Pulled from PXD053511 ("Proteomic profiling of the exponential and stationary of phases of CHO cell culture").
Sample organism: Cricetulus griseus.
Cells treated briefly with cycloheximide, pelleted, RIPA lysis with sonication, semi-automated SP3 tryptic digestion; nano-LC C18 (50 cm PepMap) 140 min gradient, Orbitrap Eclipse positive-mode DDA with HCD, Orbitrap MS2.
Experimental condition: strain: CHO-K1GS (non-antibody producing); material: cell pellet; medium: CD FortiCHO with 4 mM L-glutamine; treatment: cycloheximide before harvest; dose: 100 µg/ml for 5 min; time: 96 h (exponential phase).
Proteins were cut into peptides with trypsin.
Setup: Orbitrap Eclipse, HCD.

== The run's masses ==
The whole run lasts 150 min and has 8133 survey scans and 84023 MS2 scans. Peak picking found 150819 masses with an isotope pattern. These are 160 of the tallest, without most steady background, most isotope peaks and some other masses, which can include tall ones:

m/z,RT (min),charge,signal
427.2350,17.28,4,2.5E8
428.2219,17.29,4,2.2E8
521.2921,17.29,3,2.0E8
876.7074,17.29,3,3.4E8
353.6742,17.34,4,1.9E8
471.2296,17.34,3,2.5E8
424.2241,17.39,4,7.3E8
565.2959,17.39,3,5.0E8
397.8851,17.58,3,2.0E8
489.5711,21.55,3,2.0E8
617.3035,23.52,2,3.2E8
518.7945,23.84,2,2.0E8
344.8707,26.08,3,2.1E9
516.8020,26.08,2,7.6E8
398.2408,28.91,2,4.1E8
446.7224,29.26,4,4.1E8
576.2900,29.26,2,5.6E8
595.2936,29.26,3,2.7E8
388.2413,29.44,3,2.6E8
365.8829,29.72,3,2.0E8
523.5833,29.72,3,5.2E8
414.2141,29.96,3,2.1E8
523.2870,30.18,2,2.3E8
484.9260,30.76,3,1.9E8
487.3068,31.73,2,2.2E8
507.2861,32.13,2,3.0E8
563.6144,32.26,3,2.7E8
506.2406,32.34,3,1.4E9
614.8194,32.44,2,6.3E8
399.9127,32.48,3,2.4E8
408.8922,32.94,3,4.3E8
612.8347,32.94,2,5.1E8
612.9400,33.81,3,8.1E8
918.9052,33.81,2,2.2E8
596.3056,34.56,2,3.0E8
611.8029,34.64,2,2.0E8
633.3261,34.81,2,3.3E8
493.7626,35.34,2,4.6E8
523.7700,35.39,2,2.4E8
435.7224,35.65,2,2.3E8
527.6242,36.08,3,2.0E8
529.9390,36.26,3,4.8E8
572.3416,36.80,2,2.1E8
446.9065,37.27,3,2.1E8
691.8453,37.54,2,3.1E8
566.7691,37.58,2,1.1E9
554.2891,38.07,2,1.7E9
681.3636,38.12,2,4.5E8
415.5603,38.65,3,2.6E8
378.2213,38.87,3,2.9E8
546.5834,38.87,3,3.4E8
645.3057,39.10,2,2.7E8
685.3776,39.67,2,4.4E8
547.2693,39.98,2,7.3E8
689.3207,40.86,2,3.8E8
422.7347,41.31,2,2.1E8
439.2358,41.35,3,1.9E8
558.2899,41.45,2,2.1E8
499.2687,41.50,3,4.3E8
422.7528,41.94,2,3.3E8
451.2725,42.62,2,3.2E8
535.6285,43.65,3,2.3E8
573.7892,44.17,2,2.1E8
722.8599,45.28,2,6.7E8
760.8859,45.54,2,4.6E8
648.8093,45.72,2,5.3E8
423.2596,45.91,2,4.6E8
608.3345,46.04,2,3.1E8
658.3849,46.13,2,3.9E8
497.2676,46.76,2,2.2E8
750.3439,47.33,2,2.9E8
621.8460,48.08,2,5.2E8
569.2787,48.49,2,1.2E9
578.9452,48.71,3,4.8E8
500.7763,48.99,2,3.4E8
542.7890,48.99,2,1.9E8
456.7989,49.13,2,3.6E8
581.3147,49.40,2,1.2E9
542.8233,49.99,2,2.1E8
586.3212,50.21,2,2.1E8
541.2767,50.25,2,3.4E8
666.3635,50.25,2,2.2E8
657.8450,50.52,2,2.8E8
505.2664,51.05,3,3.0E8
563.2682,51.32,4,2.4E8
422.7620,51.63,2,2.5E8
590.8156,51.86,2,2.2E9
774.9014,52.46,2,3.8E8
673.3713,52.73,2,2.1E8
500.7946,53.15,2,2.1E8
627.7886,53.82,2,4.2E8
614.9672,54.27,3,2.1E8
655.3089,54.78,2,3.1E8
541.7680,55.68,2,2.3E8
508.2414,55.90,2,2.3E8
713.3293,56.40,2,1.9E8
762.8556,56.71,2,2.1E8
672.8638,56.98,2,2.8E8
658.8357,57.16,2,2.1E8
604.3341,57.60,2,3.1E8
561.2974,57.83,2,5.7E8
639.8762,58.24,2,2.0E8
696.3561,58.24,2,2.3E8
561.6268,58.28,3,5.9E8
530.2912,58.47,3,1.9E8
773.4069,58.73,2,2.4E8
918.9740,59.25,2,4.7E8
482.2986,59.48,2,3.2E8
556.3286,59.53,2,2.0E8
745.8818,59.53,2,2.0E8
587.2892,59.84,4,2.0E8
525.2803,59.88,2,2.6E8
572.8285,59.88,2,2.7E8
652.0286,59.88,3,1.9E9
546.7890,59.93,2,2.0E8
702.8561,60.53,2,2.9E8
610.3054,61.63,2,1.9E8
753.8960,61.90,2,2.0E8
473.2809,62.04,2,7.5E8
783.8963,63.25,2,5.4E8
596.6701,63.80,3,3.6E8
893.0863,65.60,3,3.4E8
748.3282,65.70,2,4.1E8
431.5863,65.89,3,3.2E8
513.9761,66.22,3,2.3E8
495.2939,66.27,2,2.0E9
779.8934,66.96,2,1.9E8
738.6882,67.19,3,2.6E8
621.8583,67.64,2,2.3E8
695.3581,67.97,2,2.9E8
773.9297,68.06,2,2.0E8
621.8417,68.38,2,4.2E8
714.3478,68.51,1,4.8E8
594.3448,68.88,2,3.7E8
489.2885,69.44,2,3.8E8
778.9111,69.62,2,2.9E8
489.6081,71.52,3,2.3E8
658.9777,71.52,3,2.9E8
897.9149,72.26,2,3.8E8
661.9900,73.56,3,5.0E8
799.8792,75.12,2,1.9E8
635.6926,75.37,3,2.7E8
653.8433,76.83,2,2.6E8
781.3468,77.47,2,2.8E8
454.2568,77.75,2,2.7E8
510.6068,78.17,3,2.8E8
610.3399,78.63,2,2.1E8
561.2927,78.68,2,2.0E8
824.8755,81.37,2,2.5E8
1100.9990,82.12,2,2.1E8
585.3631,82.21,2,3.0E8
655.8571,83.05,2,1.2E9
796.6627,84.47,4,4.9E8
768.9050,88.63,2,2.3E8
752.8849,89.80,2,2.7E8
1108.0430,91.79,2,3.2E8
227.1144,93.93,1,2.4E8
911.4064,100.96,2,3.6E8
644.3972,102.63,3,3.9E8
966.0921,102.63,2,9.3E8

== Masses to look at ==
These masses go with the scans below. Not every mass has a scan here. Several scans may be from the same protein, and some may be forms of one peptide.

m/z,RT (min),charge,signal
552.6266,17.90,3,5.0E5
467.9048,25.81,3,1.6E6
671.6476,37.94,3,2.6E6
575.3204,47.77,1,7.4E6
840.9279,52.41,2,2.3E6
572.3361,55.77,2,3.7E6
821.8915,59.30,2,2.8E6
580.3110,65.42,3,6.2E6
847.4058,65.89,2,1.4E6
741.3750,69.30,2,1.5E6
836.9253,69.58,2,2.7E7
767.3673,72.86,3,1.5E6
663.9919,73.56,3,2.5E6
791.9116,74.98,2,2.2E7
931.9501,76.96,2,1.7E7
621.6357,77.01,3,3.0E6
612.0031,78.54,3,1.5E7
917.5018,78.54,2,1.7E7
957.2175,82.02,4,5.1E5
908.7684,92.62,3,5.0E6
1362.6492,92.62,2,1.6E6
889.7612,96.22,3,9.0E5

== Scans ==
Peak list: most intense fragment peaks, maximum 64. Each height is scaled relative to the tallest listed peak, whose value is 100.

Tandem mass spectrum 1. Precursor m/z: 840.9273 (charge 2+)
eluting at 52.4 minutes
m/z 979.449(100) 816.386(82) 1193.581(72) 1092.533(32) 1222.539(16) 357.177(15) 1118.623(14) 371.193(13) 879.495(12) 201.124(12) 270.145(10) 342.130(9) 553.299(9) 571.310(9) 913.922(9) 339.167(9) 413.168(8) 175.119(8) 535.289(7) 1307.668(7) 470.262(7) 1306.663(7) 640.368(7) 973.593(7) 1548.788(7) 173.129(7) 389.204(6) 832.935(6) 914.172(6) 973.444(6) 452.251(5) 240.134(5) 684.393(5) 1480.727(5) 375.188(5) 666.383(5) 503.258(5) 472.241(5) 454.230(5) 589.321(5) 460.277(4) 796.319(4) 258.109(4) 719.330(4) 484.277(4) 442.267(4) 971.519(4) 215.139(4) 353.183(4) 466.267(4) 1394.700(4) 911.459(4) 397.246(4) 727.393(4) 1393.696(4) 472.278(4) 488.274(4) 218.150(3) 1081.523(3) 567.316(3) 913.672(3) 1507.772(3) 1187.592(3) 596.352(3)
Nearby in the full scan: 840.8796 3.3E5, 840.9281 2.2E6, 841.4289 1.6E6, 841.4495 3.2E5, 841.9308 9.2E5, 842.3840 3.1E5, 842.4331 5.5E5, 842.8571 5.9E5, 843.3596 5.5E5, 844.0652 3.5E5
Peptide matches: {"VTSSITIYPSESSGPR": "99%"}
Protein: Leucine zipper protein 1 (Luzp1, A0A3L7I8J7)
Fragment matches: y9 (979.449); y8 (816.386); y11 (1193.581); y10 (1092.533); b4-18 (357.177); b2 (201.124); b3-18 (270.145); b6-18 (571.310); y1 (175.119); y12 M+1 (1307.668); b5-18 (470.262); y12 (1306.663); a2 (173.129); int. TSSI (389.204); b7-18 (684.393); y14 (1480.727); b4 (375.188); y5 (503.258); b6 (589.321); a5 (460.277); y7 (719.330); int. IT (215.139); y13 M+1 (1394.700); y13 (1393.696); b5 (488.274)

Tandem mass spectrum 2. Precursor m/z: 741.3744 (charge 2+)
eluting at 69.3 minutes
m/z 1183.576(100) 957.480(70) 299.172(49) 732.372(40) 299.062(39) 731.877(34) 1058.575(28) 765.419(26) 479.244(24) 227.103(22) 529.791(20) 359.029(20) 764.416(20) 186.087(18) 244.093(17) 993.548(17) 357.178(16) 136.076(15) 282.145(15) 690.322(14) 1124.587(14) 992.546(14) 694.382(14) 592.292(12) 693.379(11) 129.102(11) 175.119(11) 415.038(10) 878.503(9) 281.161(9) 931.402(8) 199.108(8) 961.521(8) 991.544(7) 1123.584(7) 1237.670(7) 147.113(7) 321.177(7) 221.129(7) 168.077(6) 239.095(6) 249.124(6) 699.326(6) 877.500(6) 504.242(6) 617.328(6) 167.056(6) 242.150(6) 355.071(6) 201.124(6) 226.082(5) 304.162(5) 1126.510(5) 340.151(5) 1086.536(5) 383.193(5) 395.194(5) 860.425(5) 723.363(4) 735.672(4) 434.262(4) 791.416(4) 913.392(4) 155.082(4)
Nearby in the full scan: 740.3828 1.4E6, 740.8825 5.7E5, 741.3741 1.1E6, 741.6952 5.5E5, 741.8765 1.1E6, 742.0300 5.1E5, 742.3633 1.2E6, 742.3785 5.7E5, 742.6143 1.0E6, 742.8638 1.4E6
Peptide matches: {"QGLPEPGIWAEER": "99%"}
Protein: Leucine zipper protein 1 (Luzp1, A0A3L7I8J7)
Fragment matches: y10 (1183.576); y8 (957.480); b3 (299.172); prec-18^2+ (732.372); y8^2+ (479.244); int. PE (227.103); b2 (186.087); b3-17 (282.145); y5 (690.322); y10^2+ (592.292); y1 (175.119); b3-18 (281.161); int. PE-28 (199.108); b2-18 (168.077); y4 (504.242); y2 (304.162); y7 (860.425); int. PG (155.082)
Probable co-eluting peptide: QDLMNIAGTTLSSK, 2+, precursor 739.88. Ions: y1 (147.113); b2 (244.093); y3 (321.177); b3 (357.178); y4 (434.262); y7 (693.379); y8 (764.416); y9 (877.500); y10 (991.544)

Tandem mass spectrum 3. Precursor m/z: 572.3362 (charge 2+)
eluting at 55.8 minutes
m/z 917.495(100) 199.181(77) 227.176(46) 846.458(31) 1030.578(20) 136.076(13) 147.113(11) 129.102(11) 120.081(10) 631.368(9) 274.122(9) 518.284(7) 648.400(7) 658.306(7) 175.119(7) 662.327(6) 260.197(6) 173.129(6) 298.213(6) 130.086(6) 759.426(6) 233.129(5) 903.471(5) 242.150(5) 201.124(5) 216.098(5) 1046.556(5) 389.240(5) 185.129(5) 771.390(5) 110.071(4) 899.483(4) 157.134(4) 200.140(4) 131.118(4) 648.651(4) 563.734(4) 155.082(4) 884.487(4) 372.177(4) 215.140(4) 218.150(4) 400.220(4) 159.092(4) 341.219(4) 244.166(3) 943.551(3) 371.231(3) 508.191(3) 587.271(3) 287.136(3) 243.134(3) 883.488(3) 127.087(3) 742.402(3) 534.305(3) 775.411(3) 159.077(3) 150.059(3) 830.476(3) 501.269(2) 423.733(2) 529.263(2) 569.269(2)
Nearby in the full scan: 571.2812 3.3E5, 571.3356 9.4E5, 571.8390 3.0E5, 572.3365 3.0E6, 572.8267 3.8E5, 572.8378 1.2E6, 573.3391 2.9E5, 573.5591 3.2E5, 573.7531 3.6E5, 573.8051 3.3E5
Peptide matches: {"ILASQLEEIK": "99%"}
Protein: Leucine zipper protein 1 (Luzp1, A0A3L7I8J7)
Fragment matches: y8 (917.495); a2 (199.181); b2 (227.176); y7 (846.458); y9 (1030.578); y1 (147.113); y1-18 (129.102); y5 (631.368); y4 (518.284); y2 (260.197); b3 (298.213); y1-17 (130.086); y6 (759.426); int. QL (242.150); int. SQ (216.098); y3 (389.240); int. LA (185.129); y8-18 (899.483); int. LA-28 (157.134); int. LEE (372.177); int. LE-28 (215.140); int. LASQ (400.220); y3-18 (371.231); int. ASQ (287.136); int. LE (243.134); y6-17 (742.402); int. AS (159.077); y7^2+ (423.733)

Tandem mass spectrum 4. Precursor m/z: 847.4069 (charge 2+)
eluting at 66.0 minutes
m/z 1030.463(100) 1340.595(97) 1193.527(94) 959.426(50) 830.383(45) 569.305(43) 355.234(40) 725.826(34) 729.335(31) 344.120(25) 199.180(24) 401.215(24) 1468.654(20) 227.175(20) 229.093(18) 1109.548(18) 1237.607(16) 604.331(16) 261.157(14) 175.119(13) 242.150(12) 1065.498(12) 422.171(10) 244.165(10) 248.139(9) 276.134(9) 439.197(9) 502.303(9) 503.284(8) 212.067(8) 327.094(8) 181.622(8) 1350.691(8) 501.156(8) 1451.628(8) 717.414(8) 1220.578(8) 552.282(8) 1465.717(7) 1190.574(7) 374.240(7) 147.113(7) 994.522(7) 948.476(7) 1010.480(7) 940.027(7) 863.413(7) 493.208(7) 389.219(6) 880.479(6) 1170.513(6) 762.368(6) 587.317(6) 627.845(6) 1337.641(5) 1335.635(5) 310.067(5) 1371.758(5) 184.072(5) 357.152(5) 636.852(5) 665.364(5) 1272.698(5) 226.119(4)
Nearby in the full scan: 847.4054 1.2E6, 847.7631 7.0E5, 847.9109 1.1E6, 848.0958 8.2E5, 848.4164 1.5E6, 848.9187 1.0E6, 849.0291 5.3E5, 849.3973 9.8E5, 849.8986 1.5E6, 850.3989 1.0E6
Peptide matches: {"NNDLQDNYLTELNK": "99%"}
Protein: Leucine zipper protein 1 (Luzp1, A0A3L7I8J7)
Fragment matches: b3 (344.120); b2 (229.093); y9 (1109.548); y10 (1237.607); y5 (604.331); y2 (261.157); b4-18 (439.197); y4 (503.284); b2-17 (212.067); b3-17 (327.094); y11 (1350.691); y6 (717.414); y10-17 (1220.578); y12 (1465.717); y3 (374.240); y1 (147.113); y8 (994.522); y7 (880.479)
Probable co-eluting peptide: LLQFYAETC[Carbamidomethyl]PAPER, 2+, precursor 847.92. Ions: y1 (175.119); b2 (227.175); b3 (355.234); y3 (401.215); b4 (502.303); y5 (569.305); b5 (665.364); y6 (729.335); y7 (830.383); y8 (959.426); y9 (1030.463); y10 (1193.527); y11 (1340.595); y12 (1468.654)

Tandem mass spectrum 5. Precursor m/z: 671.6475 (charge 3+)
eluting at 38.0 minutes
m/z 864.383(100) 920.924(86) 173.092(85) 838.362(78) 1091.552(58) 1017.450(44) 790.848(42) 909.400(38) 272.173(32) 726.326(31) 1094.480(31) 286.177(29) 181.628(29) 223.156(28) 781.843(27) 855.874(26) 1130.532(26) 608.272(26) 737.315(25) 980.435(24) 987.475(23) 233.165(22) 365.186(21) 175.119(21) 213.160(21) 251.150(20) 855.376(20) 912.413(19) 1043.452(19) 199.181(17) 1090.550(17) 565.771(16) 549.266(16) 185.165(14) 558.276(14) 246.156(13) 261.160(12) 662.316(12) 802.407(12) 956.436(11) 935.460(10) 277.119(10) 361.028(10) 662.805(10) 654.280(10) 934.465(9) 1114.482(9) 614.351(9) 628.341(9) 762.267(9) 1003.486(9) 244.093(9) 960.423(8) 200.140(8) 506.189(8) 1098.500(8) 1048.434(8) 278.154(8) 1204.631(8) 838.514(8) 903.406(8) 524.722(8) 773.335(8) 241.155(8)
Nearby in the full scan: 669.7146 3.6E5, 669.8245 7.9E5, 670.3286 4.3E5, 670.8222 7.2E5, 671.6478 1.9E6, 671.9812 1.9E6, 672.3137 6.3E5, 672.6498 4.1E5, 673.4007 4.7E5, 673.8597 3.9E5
Peptide matches: {"TALFENDKNAATENESMK": "99%"}
Protein: Leucine zipper protein 1 (Luzp1, A0A3L7I8J7)
Fragment matches: y15^2+ (864.383); y16^2+ (920.924); b2 (173.092); y7 (838.362); y14^2+ (790.848); y8 (909.400); y13^2+ (726.326); y10 (1094.480); b3 (286.177); y14-18^2+ (781.843); y15-17^2+ (855.874); y5 (608.272); y6 (737.315); y9 (980.435); int. LF-28 (233.165); y3 (365.186); y15-18^2+ (855.376); y16-17^2+ (912.413); int. LF (261.160); y17^2+ (956.436); int. FE (277.119); int. EN (244.093); int. FEND (506.189); y2 (278.154)
Probable co-eluting peptide: VLIGGDETPEGQK, 2+, precursor 671.85. Ions: b2 (213.160); y8 (903.406); y9 (960.423); y10 (1017.450); y11 (1130.532)

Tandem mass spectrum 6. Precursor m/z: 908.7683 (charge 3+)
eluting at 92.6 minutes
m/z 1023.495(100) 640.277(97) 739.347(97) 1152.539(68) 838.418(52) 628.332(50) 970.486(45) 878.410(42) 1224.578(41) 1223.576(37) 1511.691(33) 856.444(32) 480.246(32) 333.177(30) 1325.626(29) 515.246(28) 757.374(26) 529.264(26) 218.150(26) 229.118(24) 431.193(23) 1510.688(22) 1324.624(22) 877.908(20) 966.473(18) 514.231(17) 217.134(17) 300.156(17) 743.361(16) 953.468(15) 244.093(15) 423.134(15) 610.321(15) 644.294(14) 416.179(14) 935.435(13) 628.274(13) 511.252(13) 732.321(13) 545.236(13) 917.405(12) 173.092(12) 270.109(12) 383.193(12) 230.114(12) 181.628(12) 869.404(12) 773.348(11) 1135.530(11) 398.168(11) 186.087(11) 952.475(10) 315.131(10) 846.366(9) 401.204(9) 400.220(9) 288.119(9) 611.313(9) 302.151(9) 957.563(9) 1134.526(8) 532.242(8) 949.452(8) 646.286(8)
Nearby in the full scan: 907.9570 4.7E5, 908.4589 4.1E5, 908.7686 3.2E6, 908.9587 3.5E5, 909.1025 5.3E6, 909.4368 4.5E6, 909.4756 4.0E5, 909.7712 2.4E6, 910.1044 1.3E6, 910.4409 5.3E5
Peptide matches: {"IDATQVEVNPFGETAEGQVVC[Carbamidomethyl]FDAK": "99%"}
Protein: Succinate--CoA ligase [GDP-forming] subunit beta, mitochondrial (SUCLG2, A0A061I209)
Fragment matches: y9 (1023.495); y5 (640.277); y6 (739.347); y10 (1152.539); y7 (838.418); b6 (628.332); b9 (970.486); y11 M+1 (1224.578); y11 (1223.576); y14 M+1 (1511.691); b8 (856.444); y4 (480.246); y3 (333.177); y12 M+1 (1325.626); b7 (757.374); b5 (529.264); y2 (218.150); b2 (229.118); int. PFGE (431.193); y14 (1510.688); y12 (1324.624); y16^2+ (877.908); y8 (966.473); b3 (300.156); b9-17 (953.468); int. C[Carbamidomethyl]FD (423.134); b6-18 (610.321); int. DATQ (416.179); b5-18 (511.252); int. AT (173.092); int. DAT-18 (270.109); b4-18 (383.193); int. TQ (230.114); y10-18 M+1 (1135.530); int. GQ (186.087); b9-18 (952.475); int. EGQ (315.131); b4 (401.204); int. ATQV (400.220); int. DAT (288.119); int. PFG (302.151); y10-18 (1134.526); int. PFGET (532.242); y8-17 (949.452)

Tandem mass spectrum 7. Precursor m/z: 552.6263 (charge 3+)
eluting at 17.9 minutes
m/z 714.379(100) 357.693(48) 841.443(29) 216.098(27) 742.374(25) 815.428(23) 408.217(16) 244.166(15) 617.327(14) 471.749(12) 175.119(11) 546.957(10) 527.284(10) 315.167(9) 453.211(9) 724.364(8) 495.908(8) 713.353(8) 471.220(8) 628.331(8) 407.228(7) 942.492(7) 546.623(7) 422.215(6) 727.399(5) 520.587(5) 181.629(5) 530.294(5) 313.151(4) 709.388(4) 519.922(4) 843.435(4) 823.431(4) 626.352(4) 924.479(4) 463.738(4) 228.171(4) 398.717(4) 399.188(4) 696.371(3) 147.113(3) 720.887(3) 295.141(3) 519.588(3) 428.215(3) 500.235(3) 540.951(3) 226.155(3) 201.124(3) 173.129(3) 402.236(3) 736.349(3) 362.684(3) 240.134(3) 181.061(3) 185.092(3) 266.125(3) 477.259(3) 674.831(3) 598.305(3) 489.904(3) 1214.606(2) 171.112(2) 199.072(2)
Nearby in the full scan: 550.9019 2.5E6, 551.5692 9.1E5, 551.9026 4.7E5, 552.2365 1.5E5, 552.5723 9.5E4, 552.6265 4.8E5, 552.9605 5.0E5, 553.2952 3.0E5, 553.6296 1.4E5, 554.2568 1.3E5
Peptide matches: {"SQVKPDSVTPSQSAPK": "99%"}
Protein: Msx2-interacting protein (Spen, A0A9J7JEH1)
Fragment matches: y7 (714.379); y7^2+ (357.693); b8 (841.443); b2 (216.098); b7 (742.374); y8 (815.428); y8^2+ (408.217); y2 (244.166); y6 (617.327); b9^2+ (471.749); prec-18^3+ M+1 (546.957); b3 (315.167); b7-18 (724.364); int. PSQSA (471.220); b9 (942.492); prec-18^3+ (546.623); y5 (530.294); int. PSQ (313.151); b8-18 (823.431); b9-18 (924.479); int. VK (228.171); int. PDSV (399.188); y7-18 (696.371); y1 (147.113); y14^2+ (720.887); int. PSQ-18 (295.141); int. KPDS (428.215); int. PDSVT (500.235); y2-18 (226.155); int. VT (201.124); int. VT-28 (173.129); y4 (402.236); b7-18^2+ (362.684); int. PS (185.092); y12-18^2+ (598.305); b2-17 (199.072)

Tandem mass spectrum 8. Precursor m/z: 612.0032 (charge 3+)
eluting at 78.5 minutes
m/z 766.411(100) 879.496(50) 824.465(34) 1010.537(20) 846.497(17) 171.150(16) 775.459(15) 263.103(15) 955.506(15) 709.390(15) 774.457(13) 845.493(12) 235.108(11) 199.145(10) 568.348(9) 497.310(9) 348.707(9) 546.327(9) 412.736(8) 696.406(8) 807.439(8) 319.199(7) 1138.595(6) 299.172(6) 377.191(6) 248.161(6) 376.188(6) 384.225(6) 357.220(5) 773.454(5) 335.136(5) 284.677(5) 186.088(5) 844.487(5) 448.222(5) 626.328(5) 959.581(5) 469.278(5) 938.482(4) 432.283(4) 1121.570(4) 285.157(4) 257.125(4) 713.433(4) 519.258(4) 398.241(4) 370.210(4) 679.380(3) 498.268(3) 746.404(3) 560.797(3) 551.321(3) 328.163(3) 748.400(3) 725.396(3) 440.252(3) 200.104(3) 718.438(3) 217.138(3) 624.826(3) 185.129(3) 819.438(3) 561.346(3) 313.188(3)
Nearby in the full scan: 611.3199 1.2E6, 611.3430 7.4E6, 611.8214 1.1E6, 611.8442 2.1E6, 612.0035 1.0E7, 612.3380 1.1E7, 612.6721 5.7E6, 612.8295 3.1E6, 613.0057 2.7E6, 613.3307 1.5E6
Peptide matches: {"VVGQLAQQMIGYNLATK": "99%"}
Protein: Succinate--CoA ligase [GDP-forming] subunit beta, mitochondrial (SUCLG2, A0A061I209)
Fragment matches: y7 (766.411); y8 (879.496); b8 (824.465); y9 (1010.537); a2 (171.150); b9 (955.506); y6 (709.390); b2 (199.145); b6 (568.348); b5 (497.310); y5 (546.327); b7 (696.406); b8-17 (807.439); y3 (319.199); y10 (1138.595); int. GQL (299.172); y2 (248.161); b4 (384.225); int. GYN (335.136); int. GQ (186.088); int. IGYN (448.222); b9-17 (938.482); y4 (432.283); y10-17 (1121.570); int. VGQ (285.157); int. QQ (257.125); int. VGQL (398.241); int. GQLA (370.210); b7-17 (679.380); y10-18^2+ (560.797); b6-17 (551.321); int. AQQ (328.163); y7-18 (748.400); y8^2+ (440.252); int. AQ (200.104); y11-18^2+ (624.826); int. LA (185.129); int. QLA (313.188)

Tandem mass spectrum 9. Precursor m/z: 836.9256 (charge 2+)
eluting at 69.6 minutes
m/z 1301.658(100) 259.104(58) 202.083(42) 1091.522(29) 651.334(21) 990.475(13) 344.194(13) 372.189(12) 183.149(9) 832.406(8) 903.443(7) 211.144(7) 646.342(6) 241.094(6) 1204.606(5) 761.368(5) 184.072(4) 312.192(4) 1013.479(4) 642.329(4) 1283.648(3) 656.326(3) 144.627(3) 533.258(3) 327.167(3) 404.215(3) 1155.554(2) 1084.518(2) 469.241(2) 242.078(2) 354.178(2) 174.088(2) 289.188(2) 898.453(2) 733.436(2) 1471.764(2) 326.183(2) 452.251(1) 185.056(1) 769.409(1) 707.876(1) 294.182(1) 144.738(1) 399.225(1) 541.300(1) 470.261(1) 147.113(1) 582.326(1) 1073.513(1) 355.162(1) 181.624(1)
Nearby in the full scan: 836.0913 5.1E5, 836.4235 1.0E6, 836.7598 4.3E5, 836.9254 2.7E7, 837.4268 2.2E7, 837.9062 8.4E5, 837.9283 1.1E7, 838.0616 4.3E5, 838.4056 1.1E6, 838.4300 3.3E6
Peptide matches: {"NSGLPITSAADLEDAAK": "99%"}
Protein: Succinate--CoA ligase [GDP-forming] subunit beta, mitochondrial (SUCLG2, A0A061I209)
Fragment matches: y13 (1301.658); b3 (259.104); b2 (202.083); y11 (1091.522); y13^2+ (651.334); y10 (990.475); a4 (344.194); b4 (372.189); int. LP-28 (183.149); y8 (832.406); y9 (903.443); int. LP (211.144); y6 (646.342); b3-18 (241.094); y12 (1204.606); y7 (761.368); b2-18 (184.072); int. PIT (312.192); y13-18^2+ (642.329); y13-18 (1283.648); y5 (533.258); y4 (404.215); b5 (469.241); b3-17 (242.078); b4-18 (354.178); a2 (174.088); y3 (289.188); y15 (1471.764); b2-17 (185.056); y14^2+ (707.876); int. PIT-18 (294.182); int. PITS (399.225); int. PITSAA (541.300); int. PITSA (470.261); y1 (147.113); b6 (582.326); y11-18 (1073.513); b4-17 (355.162)

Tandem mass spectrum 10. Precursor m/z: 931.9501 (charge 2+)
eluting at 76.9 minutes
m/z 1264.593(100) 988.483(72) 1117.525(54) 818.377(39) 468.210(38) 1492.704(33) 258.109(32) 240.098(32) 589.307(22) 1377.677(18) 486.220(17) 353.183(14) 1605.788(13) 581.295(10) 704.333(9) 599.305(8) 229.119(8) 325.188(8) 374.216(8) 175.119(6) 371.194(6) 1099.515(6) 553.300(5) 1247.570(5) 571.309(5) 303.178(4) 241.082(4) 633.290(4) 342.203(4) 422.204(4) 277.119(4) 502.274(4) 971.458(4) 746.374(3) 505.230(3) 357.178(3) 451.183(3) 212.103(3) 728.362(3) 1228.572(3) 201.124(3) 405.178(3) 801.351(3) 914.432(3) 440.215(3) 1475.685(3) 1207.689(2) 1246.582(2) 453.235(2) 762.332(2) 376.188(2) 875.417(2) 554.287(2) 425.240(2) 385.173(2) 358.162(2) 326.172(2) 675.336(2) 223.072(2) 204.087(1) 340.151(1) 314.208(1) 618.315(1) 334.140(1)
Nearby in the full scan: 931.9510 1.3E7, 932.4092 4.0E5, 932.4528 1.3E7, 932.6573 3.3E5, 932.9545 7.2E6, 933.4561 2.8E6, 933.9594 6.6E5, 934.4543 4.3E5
Peptide matches: {"EQIDIFEGINDSQAQR": "99%"}
Protein: Succinate--CoA ligase [GDP-forming] subunit beta, mitochondrial (SUCLG2, A0A061I209)
Fragment matches: y11 (1264.593); y9 (988.483); y10 (1117.525); y7 (818.377); b4-18 (468.210); y13 (1492.704); b2 (258.109); b2-18 (240.098); y5 (589.307); y12 (1377.677); b4 (486.220); b3-18 (353.183); y14 (1605.788); b5-18 (581.295); y6 (704.333); b5 (599.305); int. ID (229.119); y3 (374.216); y1 (175.119); b3 (371.194); y10-18 (1099.515); y11-17 (1247.570); a5 (571.309); y2 (303.178); b2-17 (241.082); int. IDI (342.203); int. FE (277.119); y4 (502.274); y9-17 (971.458); b6 (746.374); int. DIFE (505.230); int. QID (357.178); b6-18 (728.362); int. ID-28 (201.124); y7-17 (801.351); b8-18 (914.432); y13-17 (1475.685); y11-18 (1246.582); int. DIF (376.188); b7 (875.417); int. FEG (334.140)

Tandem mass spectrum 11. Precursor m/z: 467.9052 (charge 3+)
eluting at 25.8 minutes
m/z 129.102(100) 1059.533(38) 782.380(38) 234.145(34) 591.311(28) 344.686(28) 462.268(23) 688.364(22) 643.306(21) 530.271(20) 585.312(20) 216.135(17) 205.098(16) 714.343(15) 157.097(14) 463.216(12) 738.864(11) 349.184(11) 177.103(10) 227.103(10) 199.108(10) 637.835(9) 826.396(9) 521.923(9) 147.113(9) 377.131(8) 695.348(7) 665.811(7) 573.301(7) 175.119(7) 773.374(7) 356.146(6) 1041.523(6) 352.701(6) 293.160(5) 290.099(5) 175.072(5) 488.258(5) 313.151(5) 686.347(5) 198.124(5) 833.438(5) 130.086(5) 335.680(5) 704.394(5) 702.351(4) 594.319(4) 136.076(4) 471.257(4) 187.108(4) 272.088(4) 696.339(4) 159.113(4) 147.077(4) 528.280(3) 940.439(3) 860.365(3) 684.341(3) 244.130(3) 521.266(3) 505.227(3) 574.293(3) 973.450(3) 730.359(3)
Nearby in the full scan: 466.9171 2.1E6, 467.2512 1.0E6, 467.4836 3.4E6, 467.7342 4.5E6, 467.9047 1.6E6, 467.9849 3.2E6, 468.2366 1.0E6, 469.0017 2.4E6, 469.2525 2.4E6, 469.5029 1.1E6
Peptide matches: {"KVGDAGDAPELSSR": "99%"}
Protein: Leucine zipper protein 1 (Luzp1, A0A3L7I8J7)
Fragment matches: y5 (591.311); y6^2+ (344.686); y4 (462.268); y6 (688.364); b7 (643.306); b8 (714.343); y3 (349.184); y5-18 (573.301); y1 (175.119); b7-18^2+ (313.151); a8 (686.347); y6-18^2+ (335.680); b5 (471.257); b8-18 (696.339); b6 (528.280); b10 (940.439)
Probable co-eluting peptide: FGVSSDSKPEEIKNDSK, 4+, precursor 467.48. Ions: y1 (147.113); b2 (205.098); y2 (234.145); y4 (463.216); y6 (704.394); y7 (833.438); y9 (1059.533)

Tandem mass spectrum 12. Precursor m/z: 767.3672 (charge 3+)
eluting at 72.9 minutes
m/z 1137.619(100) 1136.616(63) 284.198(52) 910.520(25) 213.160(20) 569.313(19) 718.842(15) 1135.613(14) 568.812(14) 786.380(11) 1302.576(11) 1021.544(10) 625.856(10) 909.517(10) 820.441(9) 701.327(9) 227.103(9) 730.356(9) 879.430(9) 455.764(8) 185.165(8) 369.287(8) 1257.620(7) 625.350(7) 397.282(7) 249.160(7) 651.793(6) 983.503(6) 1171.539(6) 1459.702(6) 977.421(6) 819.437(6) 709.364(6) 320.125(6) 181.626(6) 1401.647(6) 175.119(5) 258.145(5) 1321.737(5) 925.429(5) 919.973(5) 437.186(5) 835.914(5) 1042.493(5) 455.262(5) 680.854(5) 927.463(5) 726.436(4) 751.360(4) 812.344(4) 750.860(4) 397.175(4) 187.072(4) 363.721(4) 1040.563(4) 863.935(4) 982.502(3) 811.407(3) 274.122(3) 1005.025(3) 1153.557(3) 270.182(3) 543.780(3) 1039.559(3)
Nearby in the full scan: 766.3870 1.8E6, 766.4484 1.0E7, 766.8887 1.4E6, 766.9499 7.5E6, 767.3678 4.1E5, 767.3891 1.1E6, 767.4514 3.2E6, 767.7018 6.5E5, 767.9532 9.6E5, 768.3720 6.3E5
Peptide matches: {"EGLDQSVAVVMEDSSQHEALR": "90%"}
Protein: Leucine zipper protein 1 (Luzp1, A0A3L7I8J7)
Fragment matches: y14^2+ (786.380); y11 (1302.576); y12^2+ (701.327); y16^2+ (879.430); y11^2+ (651.793); y10 (1171.539); y12 (1401.647); y1 (175.119); y15^2+ (835.914); y9 (1042.493); y8 (927.463); y13^2+ M+1 (751.360); y13^2+ (750.860); b4-18 (397.175); b2 (187.072)
Probable co-eluting peptide: VLALPEPSPAAPTLR, 2+, precursor 766.45. Ions: b2 (213.160); b3 (284.198); b4 (397.282); y9 (909.517); y11 (1135.613)

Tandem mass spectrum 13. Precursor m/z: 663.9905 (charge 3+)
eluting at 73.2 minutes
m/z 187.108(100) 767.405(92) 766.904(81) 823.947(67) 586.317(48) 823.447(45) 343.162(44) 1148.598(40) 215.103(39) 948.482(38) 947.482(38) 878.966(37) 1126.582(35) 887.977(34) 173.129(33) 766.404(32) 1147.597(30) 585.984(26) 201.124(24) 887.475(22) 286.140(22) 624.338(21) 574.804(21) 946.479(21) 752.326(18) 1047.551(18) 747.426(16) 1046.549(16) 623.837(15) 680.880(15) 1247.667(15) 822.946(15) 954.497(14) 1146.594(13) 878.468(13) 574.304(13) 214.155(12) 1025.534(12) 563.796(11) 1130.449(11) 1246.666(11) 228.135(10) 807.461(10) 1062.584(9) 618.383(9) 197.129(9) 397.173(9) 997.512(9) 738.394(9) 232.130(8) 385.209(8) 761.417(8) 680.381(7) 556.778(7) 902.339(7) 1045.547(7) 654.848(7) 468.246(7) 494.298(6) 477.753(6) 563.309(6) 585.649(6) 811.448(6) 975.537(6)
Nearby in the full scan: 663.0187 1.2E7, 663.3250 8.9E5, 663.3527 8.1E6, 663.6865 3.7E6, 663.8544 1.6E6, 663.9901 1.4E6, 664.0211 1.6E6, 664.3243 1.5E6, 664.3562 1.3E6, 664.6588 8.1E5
Peptide matches: {"EKPDSDDDLDIESLVTAK": "90%"}
Protein: Leucine zipper protein 1 (Luzp1, A0A3L7I8J7)
Fragment matches: y2-17 (201.124); y7 (747.426); b10 (1130.449); y6 (618.383); b8 (902.339); y9 (975.537)
Probable co-eluting peptide: DVQIGDIVTVGEC[Carbamidomethyl]RPLSK, 3+, precursor 662.69. Ions: b2 (215.103); b3 (343.162); y8 (946.479); y9 (1045.547); y10 (1146.594)

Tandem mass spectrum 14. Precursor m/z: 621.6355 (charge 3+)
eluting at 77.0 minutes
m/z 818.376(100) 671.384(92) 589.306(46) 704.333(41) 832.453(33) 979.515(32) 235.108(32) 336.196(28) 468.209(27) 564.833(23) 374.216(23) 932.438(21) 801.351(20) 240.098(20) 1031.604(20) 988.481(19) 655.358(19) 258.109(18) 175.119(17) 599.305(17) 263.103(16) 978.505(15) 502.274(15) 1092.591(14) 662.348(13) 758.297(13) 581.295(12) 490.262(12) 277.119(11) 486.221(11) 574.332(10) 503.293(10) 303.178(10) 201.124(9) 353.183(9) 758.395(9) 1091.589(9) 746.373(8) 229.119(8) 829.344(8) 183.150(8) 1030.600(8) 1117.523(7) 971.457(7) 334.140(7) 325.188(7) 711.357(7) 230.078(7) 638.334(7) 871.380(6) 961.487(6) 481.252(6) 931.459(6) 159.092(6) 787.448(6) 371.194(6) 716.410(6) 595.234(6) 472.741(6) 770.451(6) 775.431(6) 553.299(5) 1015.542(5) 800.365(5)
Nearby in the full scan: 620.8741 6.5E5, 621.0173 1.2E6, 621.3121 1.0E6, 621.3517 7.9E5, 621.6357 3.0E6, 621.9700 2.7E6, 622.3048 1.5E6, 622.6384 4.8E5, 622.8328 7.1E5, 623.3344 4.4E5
The same neutral mass as scan 10, in a different charge state and at about the same time. Shared peaks include scan 10's y2, y3, y4, y5, y6, y7, y9 and y10.
Peptide matches: {"EQIDIFEGINDSQAQR": "99%"}
Protein: Succinate--CoA ligase [GDP-forming] subunit beta, mitochondrial (SUCLG2, A0A061I209)
Fragment matches: y7 (818.376); y5 (589.306); y6 (704.333); b4-18 (468.209); y3 (374.216); b8 (932.438); y7-17 (801.351); b2-18 (240.098); y9 (988.481); b2 (258.109); y1 (175.119); b5 (599.305); y4 (502.274); b5-18 (581.295); int. FE (277.119); b4 (486.221); y2 (303.178); int. ID-28 (201.124); b3-18 (353.183); b6 (746.373); int. ID (229.119); y10 (1117.523); y9-17 (971.457); int. FEG (334.140); int. ND (230.078); y8 (931.459); b3 (371.194); y7-18 (800.365)
Probable co-eluting peptide: QYLHLPPEIVPASLQR, 3+, precursor 621.02. Ions: y4 (503.293); y5 (574.332); b5 (655.358); y6 (671.384); y7 (770.451); b8 (978.505); b9 (1091.589)

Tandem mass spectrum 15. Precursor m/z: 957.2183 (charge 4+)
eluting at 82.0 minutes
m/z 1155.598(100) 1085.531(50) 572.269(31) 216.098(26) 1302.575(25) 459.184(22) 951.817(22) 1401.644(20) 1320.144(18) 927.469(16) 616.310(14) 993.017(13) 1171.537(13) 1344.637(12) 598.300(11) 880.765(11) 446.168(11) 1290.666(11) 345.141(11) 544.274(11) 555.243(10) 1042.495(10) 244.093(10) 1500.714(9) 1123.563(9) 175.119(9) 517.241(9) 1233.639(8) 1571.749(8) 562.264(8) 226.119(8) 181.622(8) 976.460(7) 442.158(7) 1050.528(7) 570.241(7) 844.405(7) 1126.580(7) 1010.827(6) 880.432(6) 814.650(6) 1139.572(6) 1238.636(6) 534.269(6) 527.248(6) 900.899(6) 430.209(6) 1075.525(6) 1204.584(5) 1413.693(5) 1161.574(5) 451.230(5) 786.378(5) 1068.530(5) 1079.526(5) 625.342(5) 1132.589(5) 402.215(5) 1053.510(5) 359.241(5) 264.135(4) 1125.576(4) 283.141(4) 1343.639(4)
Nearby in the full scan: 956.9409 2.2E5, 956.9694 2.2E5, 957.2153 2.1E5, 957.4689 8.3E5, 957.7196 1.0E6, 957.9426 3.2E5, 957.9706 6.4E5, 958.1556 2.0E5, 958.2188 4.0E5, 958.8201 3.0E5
Against scan 12, the neutral mass is about 1525.76 Da heavier. Shared peaks include scan 12's y1, y8, y9, y10, y11, y12 and y14^2+.
Peptide matches: {"SQENIPQGFSVPNKEGLDQSVAVVMEDSSQHEALR": "90%"}
Protein: Leucine zipper protein 1 (Luzp1, A0A3L7I8J7)
Fragment matches: y30^3+ (1085.531); b5 (572.269); b2 (216.098); y11 (1302.575); b4 (459.184); y12 (1401.644); y24^2+ (1320.144); y8 (927.469); int. PQGFSV (616.310); y10 (1171.537); y24^3+ M+1 (880.765); b3 (345.141); a5 (544.274); b5-17 (555.243); y9 (1042.495); int. EN (244.093); y13 (1500.714); y1 (175.119); int. PQGFS (517.241); y14 (1571.749); int. PQ (226.119); b4-17 (442.158); y24^3+ (880.432); int. PQGF (430.209); b23-17^2+ (1204.584); int. HEAL (451.230); y14^2+ (786.378); y5 (625.342); y3 (359.241); int. PQG (283.141)

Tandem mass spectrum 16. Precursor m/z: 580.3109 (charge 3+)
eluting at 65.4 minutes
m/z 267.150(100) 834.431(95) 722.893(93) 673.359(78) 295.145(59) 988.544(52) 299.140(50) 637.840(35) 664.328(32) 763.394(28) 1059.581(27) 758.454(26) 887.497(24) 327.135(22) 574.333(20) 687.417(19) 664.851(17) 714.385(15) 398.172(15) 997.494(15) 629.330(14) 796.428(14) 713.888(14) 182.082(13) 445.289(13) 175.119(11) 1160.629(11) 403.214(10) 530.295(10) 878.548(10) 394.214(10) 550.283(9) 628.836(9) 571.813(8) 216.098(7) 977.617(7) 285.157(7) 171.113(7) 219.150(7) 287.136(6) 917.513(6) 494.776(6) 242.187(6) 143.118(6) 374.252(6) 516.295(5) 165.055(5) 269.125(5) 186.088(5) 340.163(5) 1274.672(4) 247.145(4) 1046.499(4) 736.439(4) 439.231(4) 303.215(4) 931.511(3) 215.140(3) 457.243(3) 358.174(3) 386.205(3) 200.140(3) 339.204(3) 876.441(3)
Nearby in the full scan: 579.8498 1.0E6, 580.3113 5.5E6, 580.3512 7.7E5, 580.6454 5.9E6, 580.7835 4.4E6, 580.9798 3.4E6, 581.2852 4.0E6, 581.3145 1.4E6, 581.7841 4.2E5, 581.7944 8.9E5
Peptide matches: {"FFVANTATEALEAAKR": "99%"}
Protein: Succinate--CoA ligase [GDP-forming] subunit beta, mitochondrial (SUCLG2, A0A061I209)
Fragment matches: a2 (267.150); y14^2+ (722.893); y13^2+ (673.359); b2 (295.145); y9 (988.544); y12^2+ (637.840); y10 (1059.581); y7 (758.454); y8 (887.497); y5 (574.333); y6 (687.417); y13-17^2+ (664.851); y14-17^2+ (714.385); y12-17^2+ (629.330); y15^2+ (796.428); y14-18^2+ (713.888); y4 (445.289); y1 (175.119); y11 (1160.629); y10^2+ (530.295); b3 (394.214); y12-18^2+ (628.836); y11-18^2+ (571.813); int. NT (216.098); int. VAN (285.157); int. VA (171.113); int. FV-28 (219.150); int. ANT (287.136); y9^2+ (494.776); int. VA-28 (143.118); y3 (374.252); int. ANT-18 (269.125); int. AN (186.088); y12 (1274.672); int. FV (247.145); y2 (303.215); int. ANTA (358.174); int. VANT (386.205); int. AK (200.140)
Probable co-eluting peptide: YYAVNFPMR, 2+, precursor 580.78. Ions: b2 (327.135); b3 (398.172); y3 (403.214); y4 (550.283); y5 (664.328); y6 (763.394); y7 (834.431); y8 (997.494)

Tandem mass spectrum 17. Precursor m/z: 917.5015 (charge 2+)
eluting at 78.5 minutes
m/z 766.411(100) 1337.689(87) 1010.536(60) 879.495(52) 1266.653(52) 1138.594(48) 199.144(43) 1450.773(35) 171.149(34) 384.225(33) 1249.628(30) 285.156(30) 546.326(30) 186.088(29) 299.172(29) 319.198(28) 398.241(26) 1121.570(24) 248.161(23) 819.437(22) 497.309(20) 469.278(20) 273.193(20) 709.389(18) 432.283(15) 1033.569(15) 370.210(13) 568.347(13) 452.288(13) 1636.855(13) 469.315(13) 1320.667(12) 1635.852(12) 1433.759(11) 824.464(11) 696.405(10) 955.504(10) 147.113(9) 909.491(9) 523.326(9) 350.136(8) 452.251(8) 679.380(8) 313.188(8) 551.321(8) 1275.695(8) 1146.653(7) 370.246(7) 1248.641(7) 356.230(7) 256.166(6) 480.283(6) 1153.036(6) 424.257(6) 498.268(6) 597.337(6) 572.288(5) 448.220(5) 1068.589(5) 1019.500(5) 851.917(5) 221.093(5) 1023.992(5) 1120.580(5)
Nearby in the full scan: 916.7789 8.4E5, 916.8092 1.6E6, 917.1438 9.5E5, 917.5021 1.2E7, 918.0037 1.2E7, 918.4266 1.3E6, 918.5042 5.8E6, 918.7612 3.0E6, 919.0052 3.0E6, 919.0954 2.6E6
Same neutral mass as scan 8, in a different charge state and at about the same time. The peaks in common include that scan's y3, y4, y5, y6, y7, y8, y9 and y10.
Peptide matches: {"VVGQLAQQMIGYNLATK": "99%"}
Protein: Succinate--CoA ligase [GDP-forming] subunit beta, mitochondrial (SUCLG2, A0A061I209)
Fragment matches: y7 (766.411); y12 (1337.689); y9 (1010.536); y8 (879.495); y11 (1266.653); y10 (1138.594); b2 (199.144); y13 (1450.773); a2 (171.149); b4 (384.225); y11-17 (1249.628); int. VGQ (285.156); y5 (546.326); int. GQ (186.088); int. GQL (299.172); y3 (319.198); int. VGQL (398.241); y10-17 (1121.570); y2 (248.161); b5 (497.309); y6 (709.389); y4 (432.283); int. GQLA (370.210); b6 (568.347); y15 M+1 (1636.855); a5 (469.315); y12-17 (1320.667); y15 (1635.852); y13-17 (1433.759); b8 (824.464); b7 (696.405); b9 (955.504); y1 (147.113); b7-17 (679.380); int. QLA (313.188); b6-17 (551.321); y11-18 (1248.641); a4 (356.230); b3 (256.166); b5-17 (480.283); int. IGYN (448.220); b10 (1068.589); int. GY (221.093); y10-18 (1120.580)
Probable co-eluting peptide: TATQSAEITIPVTFEAR, 2+, precursor 917.98. Ions: y7 (819.437); y9 (1033.569); y10 (1146.653); y11 (1275.695)

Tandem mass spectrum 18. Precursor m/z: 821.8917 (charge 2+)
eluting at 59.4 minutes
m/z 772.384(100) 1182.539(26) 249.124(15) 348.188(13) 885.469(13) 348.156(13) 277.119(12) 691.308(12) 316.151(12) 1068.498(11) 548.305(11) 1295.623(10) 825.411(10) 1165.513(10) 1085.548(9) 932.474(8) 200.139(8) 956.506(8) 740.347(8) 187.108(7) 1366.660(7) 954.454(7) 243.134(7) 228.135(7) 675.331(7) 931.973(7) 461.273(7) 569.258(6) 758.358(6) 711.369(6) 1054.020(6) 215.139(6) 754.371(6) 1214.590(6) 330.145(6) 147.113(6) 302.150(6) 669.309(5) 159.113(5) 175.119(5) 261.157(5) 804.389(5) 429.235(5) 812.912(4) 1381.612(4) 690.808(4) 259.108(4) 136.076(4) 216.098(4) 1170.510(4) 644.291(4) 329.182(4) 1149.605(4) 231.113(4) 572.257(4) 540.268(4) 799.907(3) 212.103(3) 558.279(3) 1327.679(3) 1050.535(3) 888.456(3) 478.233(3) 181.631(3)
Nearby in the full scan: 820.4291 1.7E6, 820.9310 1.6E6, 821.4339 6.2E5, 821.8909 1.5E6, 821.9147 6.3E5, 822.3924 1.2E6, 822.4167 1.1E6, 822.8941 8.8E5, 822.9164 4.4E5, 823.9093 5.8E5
Peptide matches: {"EFALNNENYSLSNK": "99%"}
Protein: Leucine zipper protein 1 (Luzp1, A0A3L7I8J7)
Fragment matches: y10 (1182.539); a2 (249.124); y3 (348.188); b3 (348.156); b2 (277.119); y9 (1068.498); y5 (548.305); y11 (1295.623); y7 (825.411); y10-17 (1165.513); y12 (1366.660); y8 (954.454); y4 (461.273); y6 (711.369); b3-18 (330.145); y1 (147.113); y2 (261.157); b2-18 (259.108); imm Y (136.076); int. NYSL (478.233)

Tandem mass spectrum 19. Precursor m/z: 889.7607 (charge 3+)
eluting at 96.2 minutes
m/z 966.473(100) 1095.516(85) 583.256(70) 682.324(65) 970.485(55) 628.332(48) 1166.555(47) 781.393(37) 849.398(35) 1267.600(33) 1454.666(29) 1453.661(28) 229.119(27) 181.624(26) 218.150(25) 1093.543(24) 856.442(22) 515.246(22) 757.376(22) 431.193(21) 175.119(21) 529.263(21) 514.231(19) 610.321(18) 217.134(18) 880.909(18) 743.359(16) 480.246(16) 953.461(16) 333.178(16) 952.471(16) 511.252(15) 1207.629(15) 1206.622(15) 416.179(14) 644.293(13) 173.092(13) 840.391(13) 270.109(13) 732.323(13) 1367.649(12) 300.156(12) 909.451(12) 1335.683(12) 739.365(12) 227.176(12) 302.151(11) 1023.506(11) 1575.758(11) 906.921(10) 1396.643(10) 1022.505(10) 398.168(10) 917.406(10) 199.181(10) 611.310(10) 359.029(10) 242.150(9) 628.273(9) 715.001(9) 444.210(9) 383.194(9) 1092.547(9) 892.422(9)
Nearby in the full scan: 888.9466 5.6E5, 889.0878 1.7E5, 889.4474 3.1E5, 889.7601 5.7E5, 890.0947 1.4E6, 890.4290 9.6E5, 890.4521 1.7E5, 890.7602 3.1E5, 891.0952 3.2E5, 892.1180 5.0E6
Against scan 6, the neutral mass is about 57.02 Da lighter. Recurring here: scan 6's b5, b6, b7, b8, b9, y2, y3 and y4. Moved by the same mass: scan 6's y5 to 583.256, y6 to 682.324, y7 to 781.393, y8 to 909.451, y9 to 966.473.
Peptide matches: {"IDATQVEVNPFGETAEGQVVCFDAK": "99%"}
Protein: Succinate--CoA ligase [GDP-forming] subunit beta, mitochondrial (SUCLG2, A0A061I209)
Fragment matches: y9 (966.473); y10 (1095.516); y5 (583.256); y6 (682.324); b9 (970.485); b6 (628.332); y11 (1166.555); y7 (781.393); y16^2+ (849.398); y12 (1267.600); y14 M+1 (1454.666); y14 (1453.661); b2 (229.119); y2 (218.150); b8 (856.442); b7 (757.376); int. PFGE (431.193); b5 (529.263); b6-18 (610.321); y4 (480.246); b9-17 (953.461); y3 (333.178); b9-18 (952.471); b5-18 (511.252); int. DATQ (416.179); int. AT (173.092); y16-18^2+ (840.391); b3 (300.156); y8 (909.451); b7-18 (739.365); int. PFG (302.151); y13 (1396.643); b6-17 (611.310); b4-18 (383.194); y8-17 (892.422)

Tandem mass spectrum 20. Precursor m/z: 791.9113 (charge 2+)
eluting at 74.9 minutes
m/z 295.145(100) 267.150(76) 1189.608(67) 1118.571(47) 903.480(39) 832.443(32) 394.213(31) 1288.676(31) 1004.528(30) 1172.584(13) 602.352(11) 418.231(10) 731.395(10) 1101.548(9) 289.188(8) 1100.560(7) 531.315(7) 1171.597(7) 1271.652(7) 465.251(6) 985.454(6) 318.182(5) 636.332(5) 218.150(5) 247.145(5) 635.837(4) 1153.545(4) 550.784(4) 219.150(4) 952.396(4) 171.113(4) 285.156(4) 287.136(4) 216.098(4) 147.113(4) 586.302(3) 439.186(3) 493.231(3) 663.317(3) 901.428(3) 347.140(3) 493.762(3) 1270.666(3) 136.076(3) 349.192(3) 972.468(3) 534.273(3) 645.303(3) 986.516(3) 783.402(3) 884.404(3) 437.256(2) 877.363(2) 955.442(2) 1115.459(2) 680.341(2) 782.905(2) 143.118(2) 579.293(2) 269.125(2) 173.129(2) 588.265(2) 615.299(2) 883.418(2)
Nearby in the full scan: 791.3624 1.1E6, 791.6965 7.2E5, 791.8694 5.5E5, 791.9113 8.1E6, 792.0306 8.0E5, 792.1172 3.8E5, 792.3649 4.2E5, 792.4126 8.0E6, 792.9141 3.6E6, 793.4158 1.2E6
Against scan 16, this peptide measures about 156.10 Da lighter. Shared peaks include that scan's b2 and b3. Moved by the same mass: that scan's y2 to 147.113 (y1 here), y3 to 218.150 (y2 here), y4 to 289.188 (y3 here), y5 to 418.231 (y4 here), y6 to 531.315 (y5 here).
Peptide matches: {"FFVANTATEALEAAK": "99%"}
Protein: Succinate--CoA ligase [GDP-forming] subunit beta, mitochondrial (SUCLG2, A0A061I209)
Fragment matches: b2 (295.145); a2 (267.150); y12 (1189.608); y11 (1118.571); y9 (903.480); y8 (832.443); b3 (394.213); y13 (1288.676); y10 (1004.528); y12-17 (1172.584); y6 (602.352); y4 (418.231); y7 (731.395); y11-17 (1101.548); y3 (289.188); y11-18 (1100.560); y5 (531.315); y12-18 (1171.597); y13-17 (1271.652); b4 (465.251); int. FVA (318.182); y13-17^2+ (636.332); y2 (218.150); int. FV (247.145); y13-18^2+ (635.837); y11-18^2+ (550.784); int. FV-28 (219.150); int. VA (171.113); int. VAN (285.156); int. ANT (287.136); int. NT (216.098); y1 (147.113); y12-18^2+ (586.302); b6-17 (663.317); y10-18^2+ (493.762); y13-18 (1270.666); y10-18 (986.516); prec-17^2+ (783.402); a4 (437.256); b6 (680.341); prec-18^2+ (782.905); int. VA-28 (143.118); b5 (579.293); int. ANT-18 (269.125)

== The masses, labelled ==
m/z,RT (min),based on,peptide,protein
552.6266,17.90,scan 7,SQVKPDSVTPSQSAPK,Spen
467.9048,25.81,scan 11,KVGDAGDAPELSSR,Luzp1
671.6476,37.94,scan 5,TALFENDKNAATENESMK,Luzp1
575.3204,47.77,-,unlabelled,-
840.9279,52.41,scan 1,VTSSITIYPSESSGPR,Luzp1
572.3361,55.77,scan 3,ILASQLEEIK,Luzp1
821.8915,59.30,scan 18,EFALNNENYSLSNK,Luzp1
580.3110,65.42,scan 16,FFVANTATEALEAAKR,SUCLG2
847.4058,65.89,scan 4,NNDLQDNYLTELNK,Luzp1
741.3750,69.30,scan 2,QGLPEPGIWAEER,Luzp1
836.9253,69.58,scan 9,NSGLPITSAADLEDAAK,SUCLG2
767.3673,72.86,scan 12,EGLDQSVAVVMEDSSQHEALR,Luzp1
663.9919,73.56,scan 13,EKPDSDDDLDIESLVTAK,Luzp1
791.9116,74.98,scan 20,FFVANTATEALEAAK,SUCLG2
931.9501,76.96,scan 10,EQIDIFEGINDSQAQR,SUCLG2
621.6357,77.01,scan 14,EQIDIFEGINDSQAQR,SUCLG2
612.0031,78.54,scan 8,VVGQLAQQMIGYNLATK,SUCLG2
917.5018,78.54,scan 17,VVGQLAQQMIGYNLATK,SUCLG2
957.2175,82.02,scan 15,SQENIPQGFSVPNKEGLDQSVAVVMEDSSQHEALR,Luzp1
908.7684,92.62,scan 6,IDATQVEVNPFGETAEGQVVC[Carbamidomethyl]FDAK,SUCLG2
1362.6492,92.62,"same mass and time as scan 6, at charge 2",IDATQVEVNPFGETAEGQVVC[Carbamidomethyl]FDAK,SUCLG2
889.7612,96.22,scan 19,IDATQVEVNPFGETAEGQVVCFDAK,SUCLG2

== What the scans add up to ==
- Scans 1, 2, 3, 4, 5, 11, 12, 13, 15 and 18: 10 peptides of Leucine zipper protein 1 (Luzp1, A0A3L7I8J7). These scans cover residues 320-333, 336-345, 407-420, 610-644, 654-671, 700-717, 790-805, 973-986 and 1046-1058 of its 1069 residues.
- Scans 6, 8, 9, 10, 14, 16, 17, 19 and 20: 6 peptides of Succinate--CoA ligase [GDP-forming] subunit beta, mitochondrial (SUCLG2, A0A061I209). These scans cover residues 106-121, 159-175, 238-253, 282-306 and 454-470 of its 479 residues.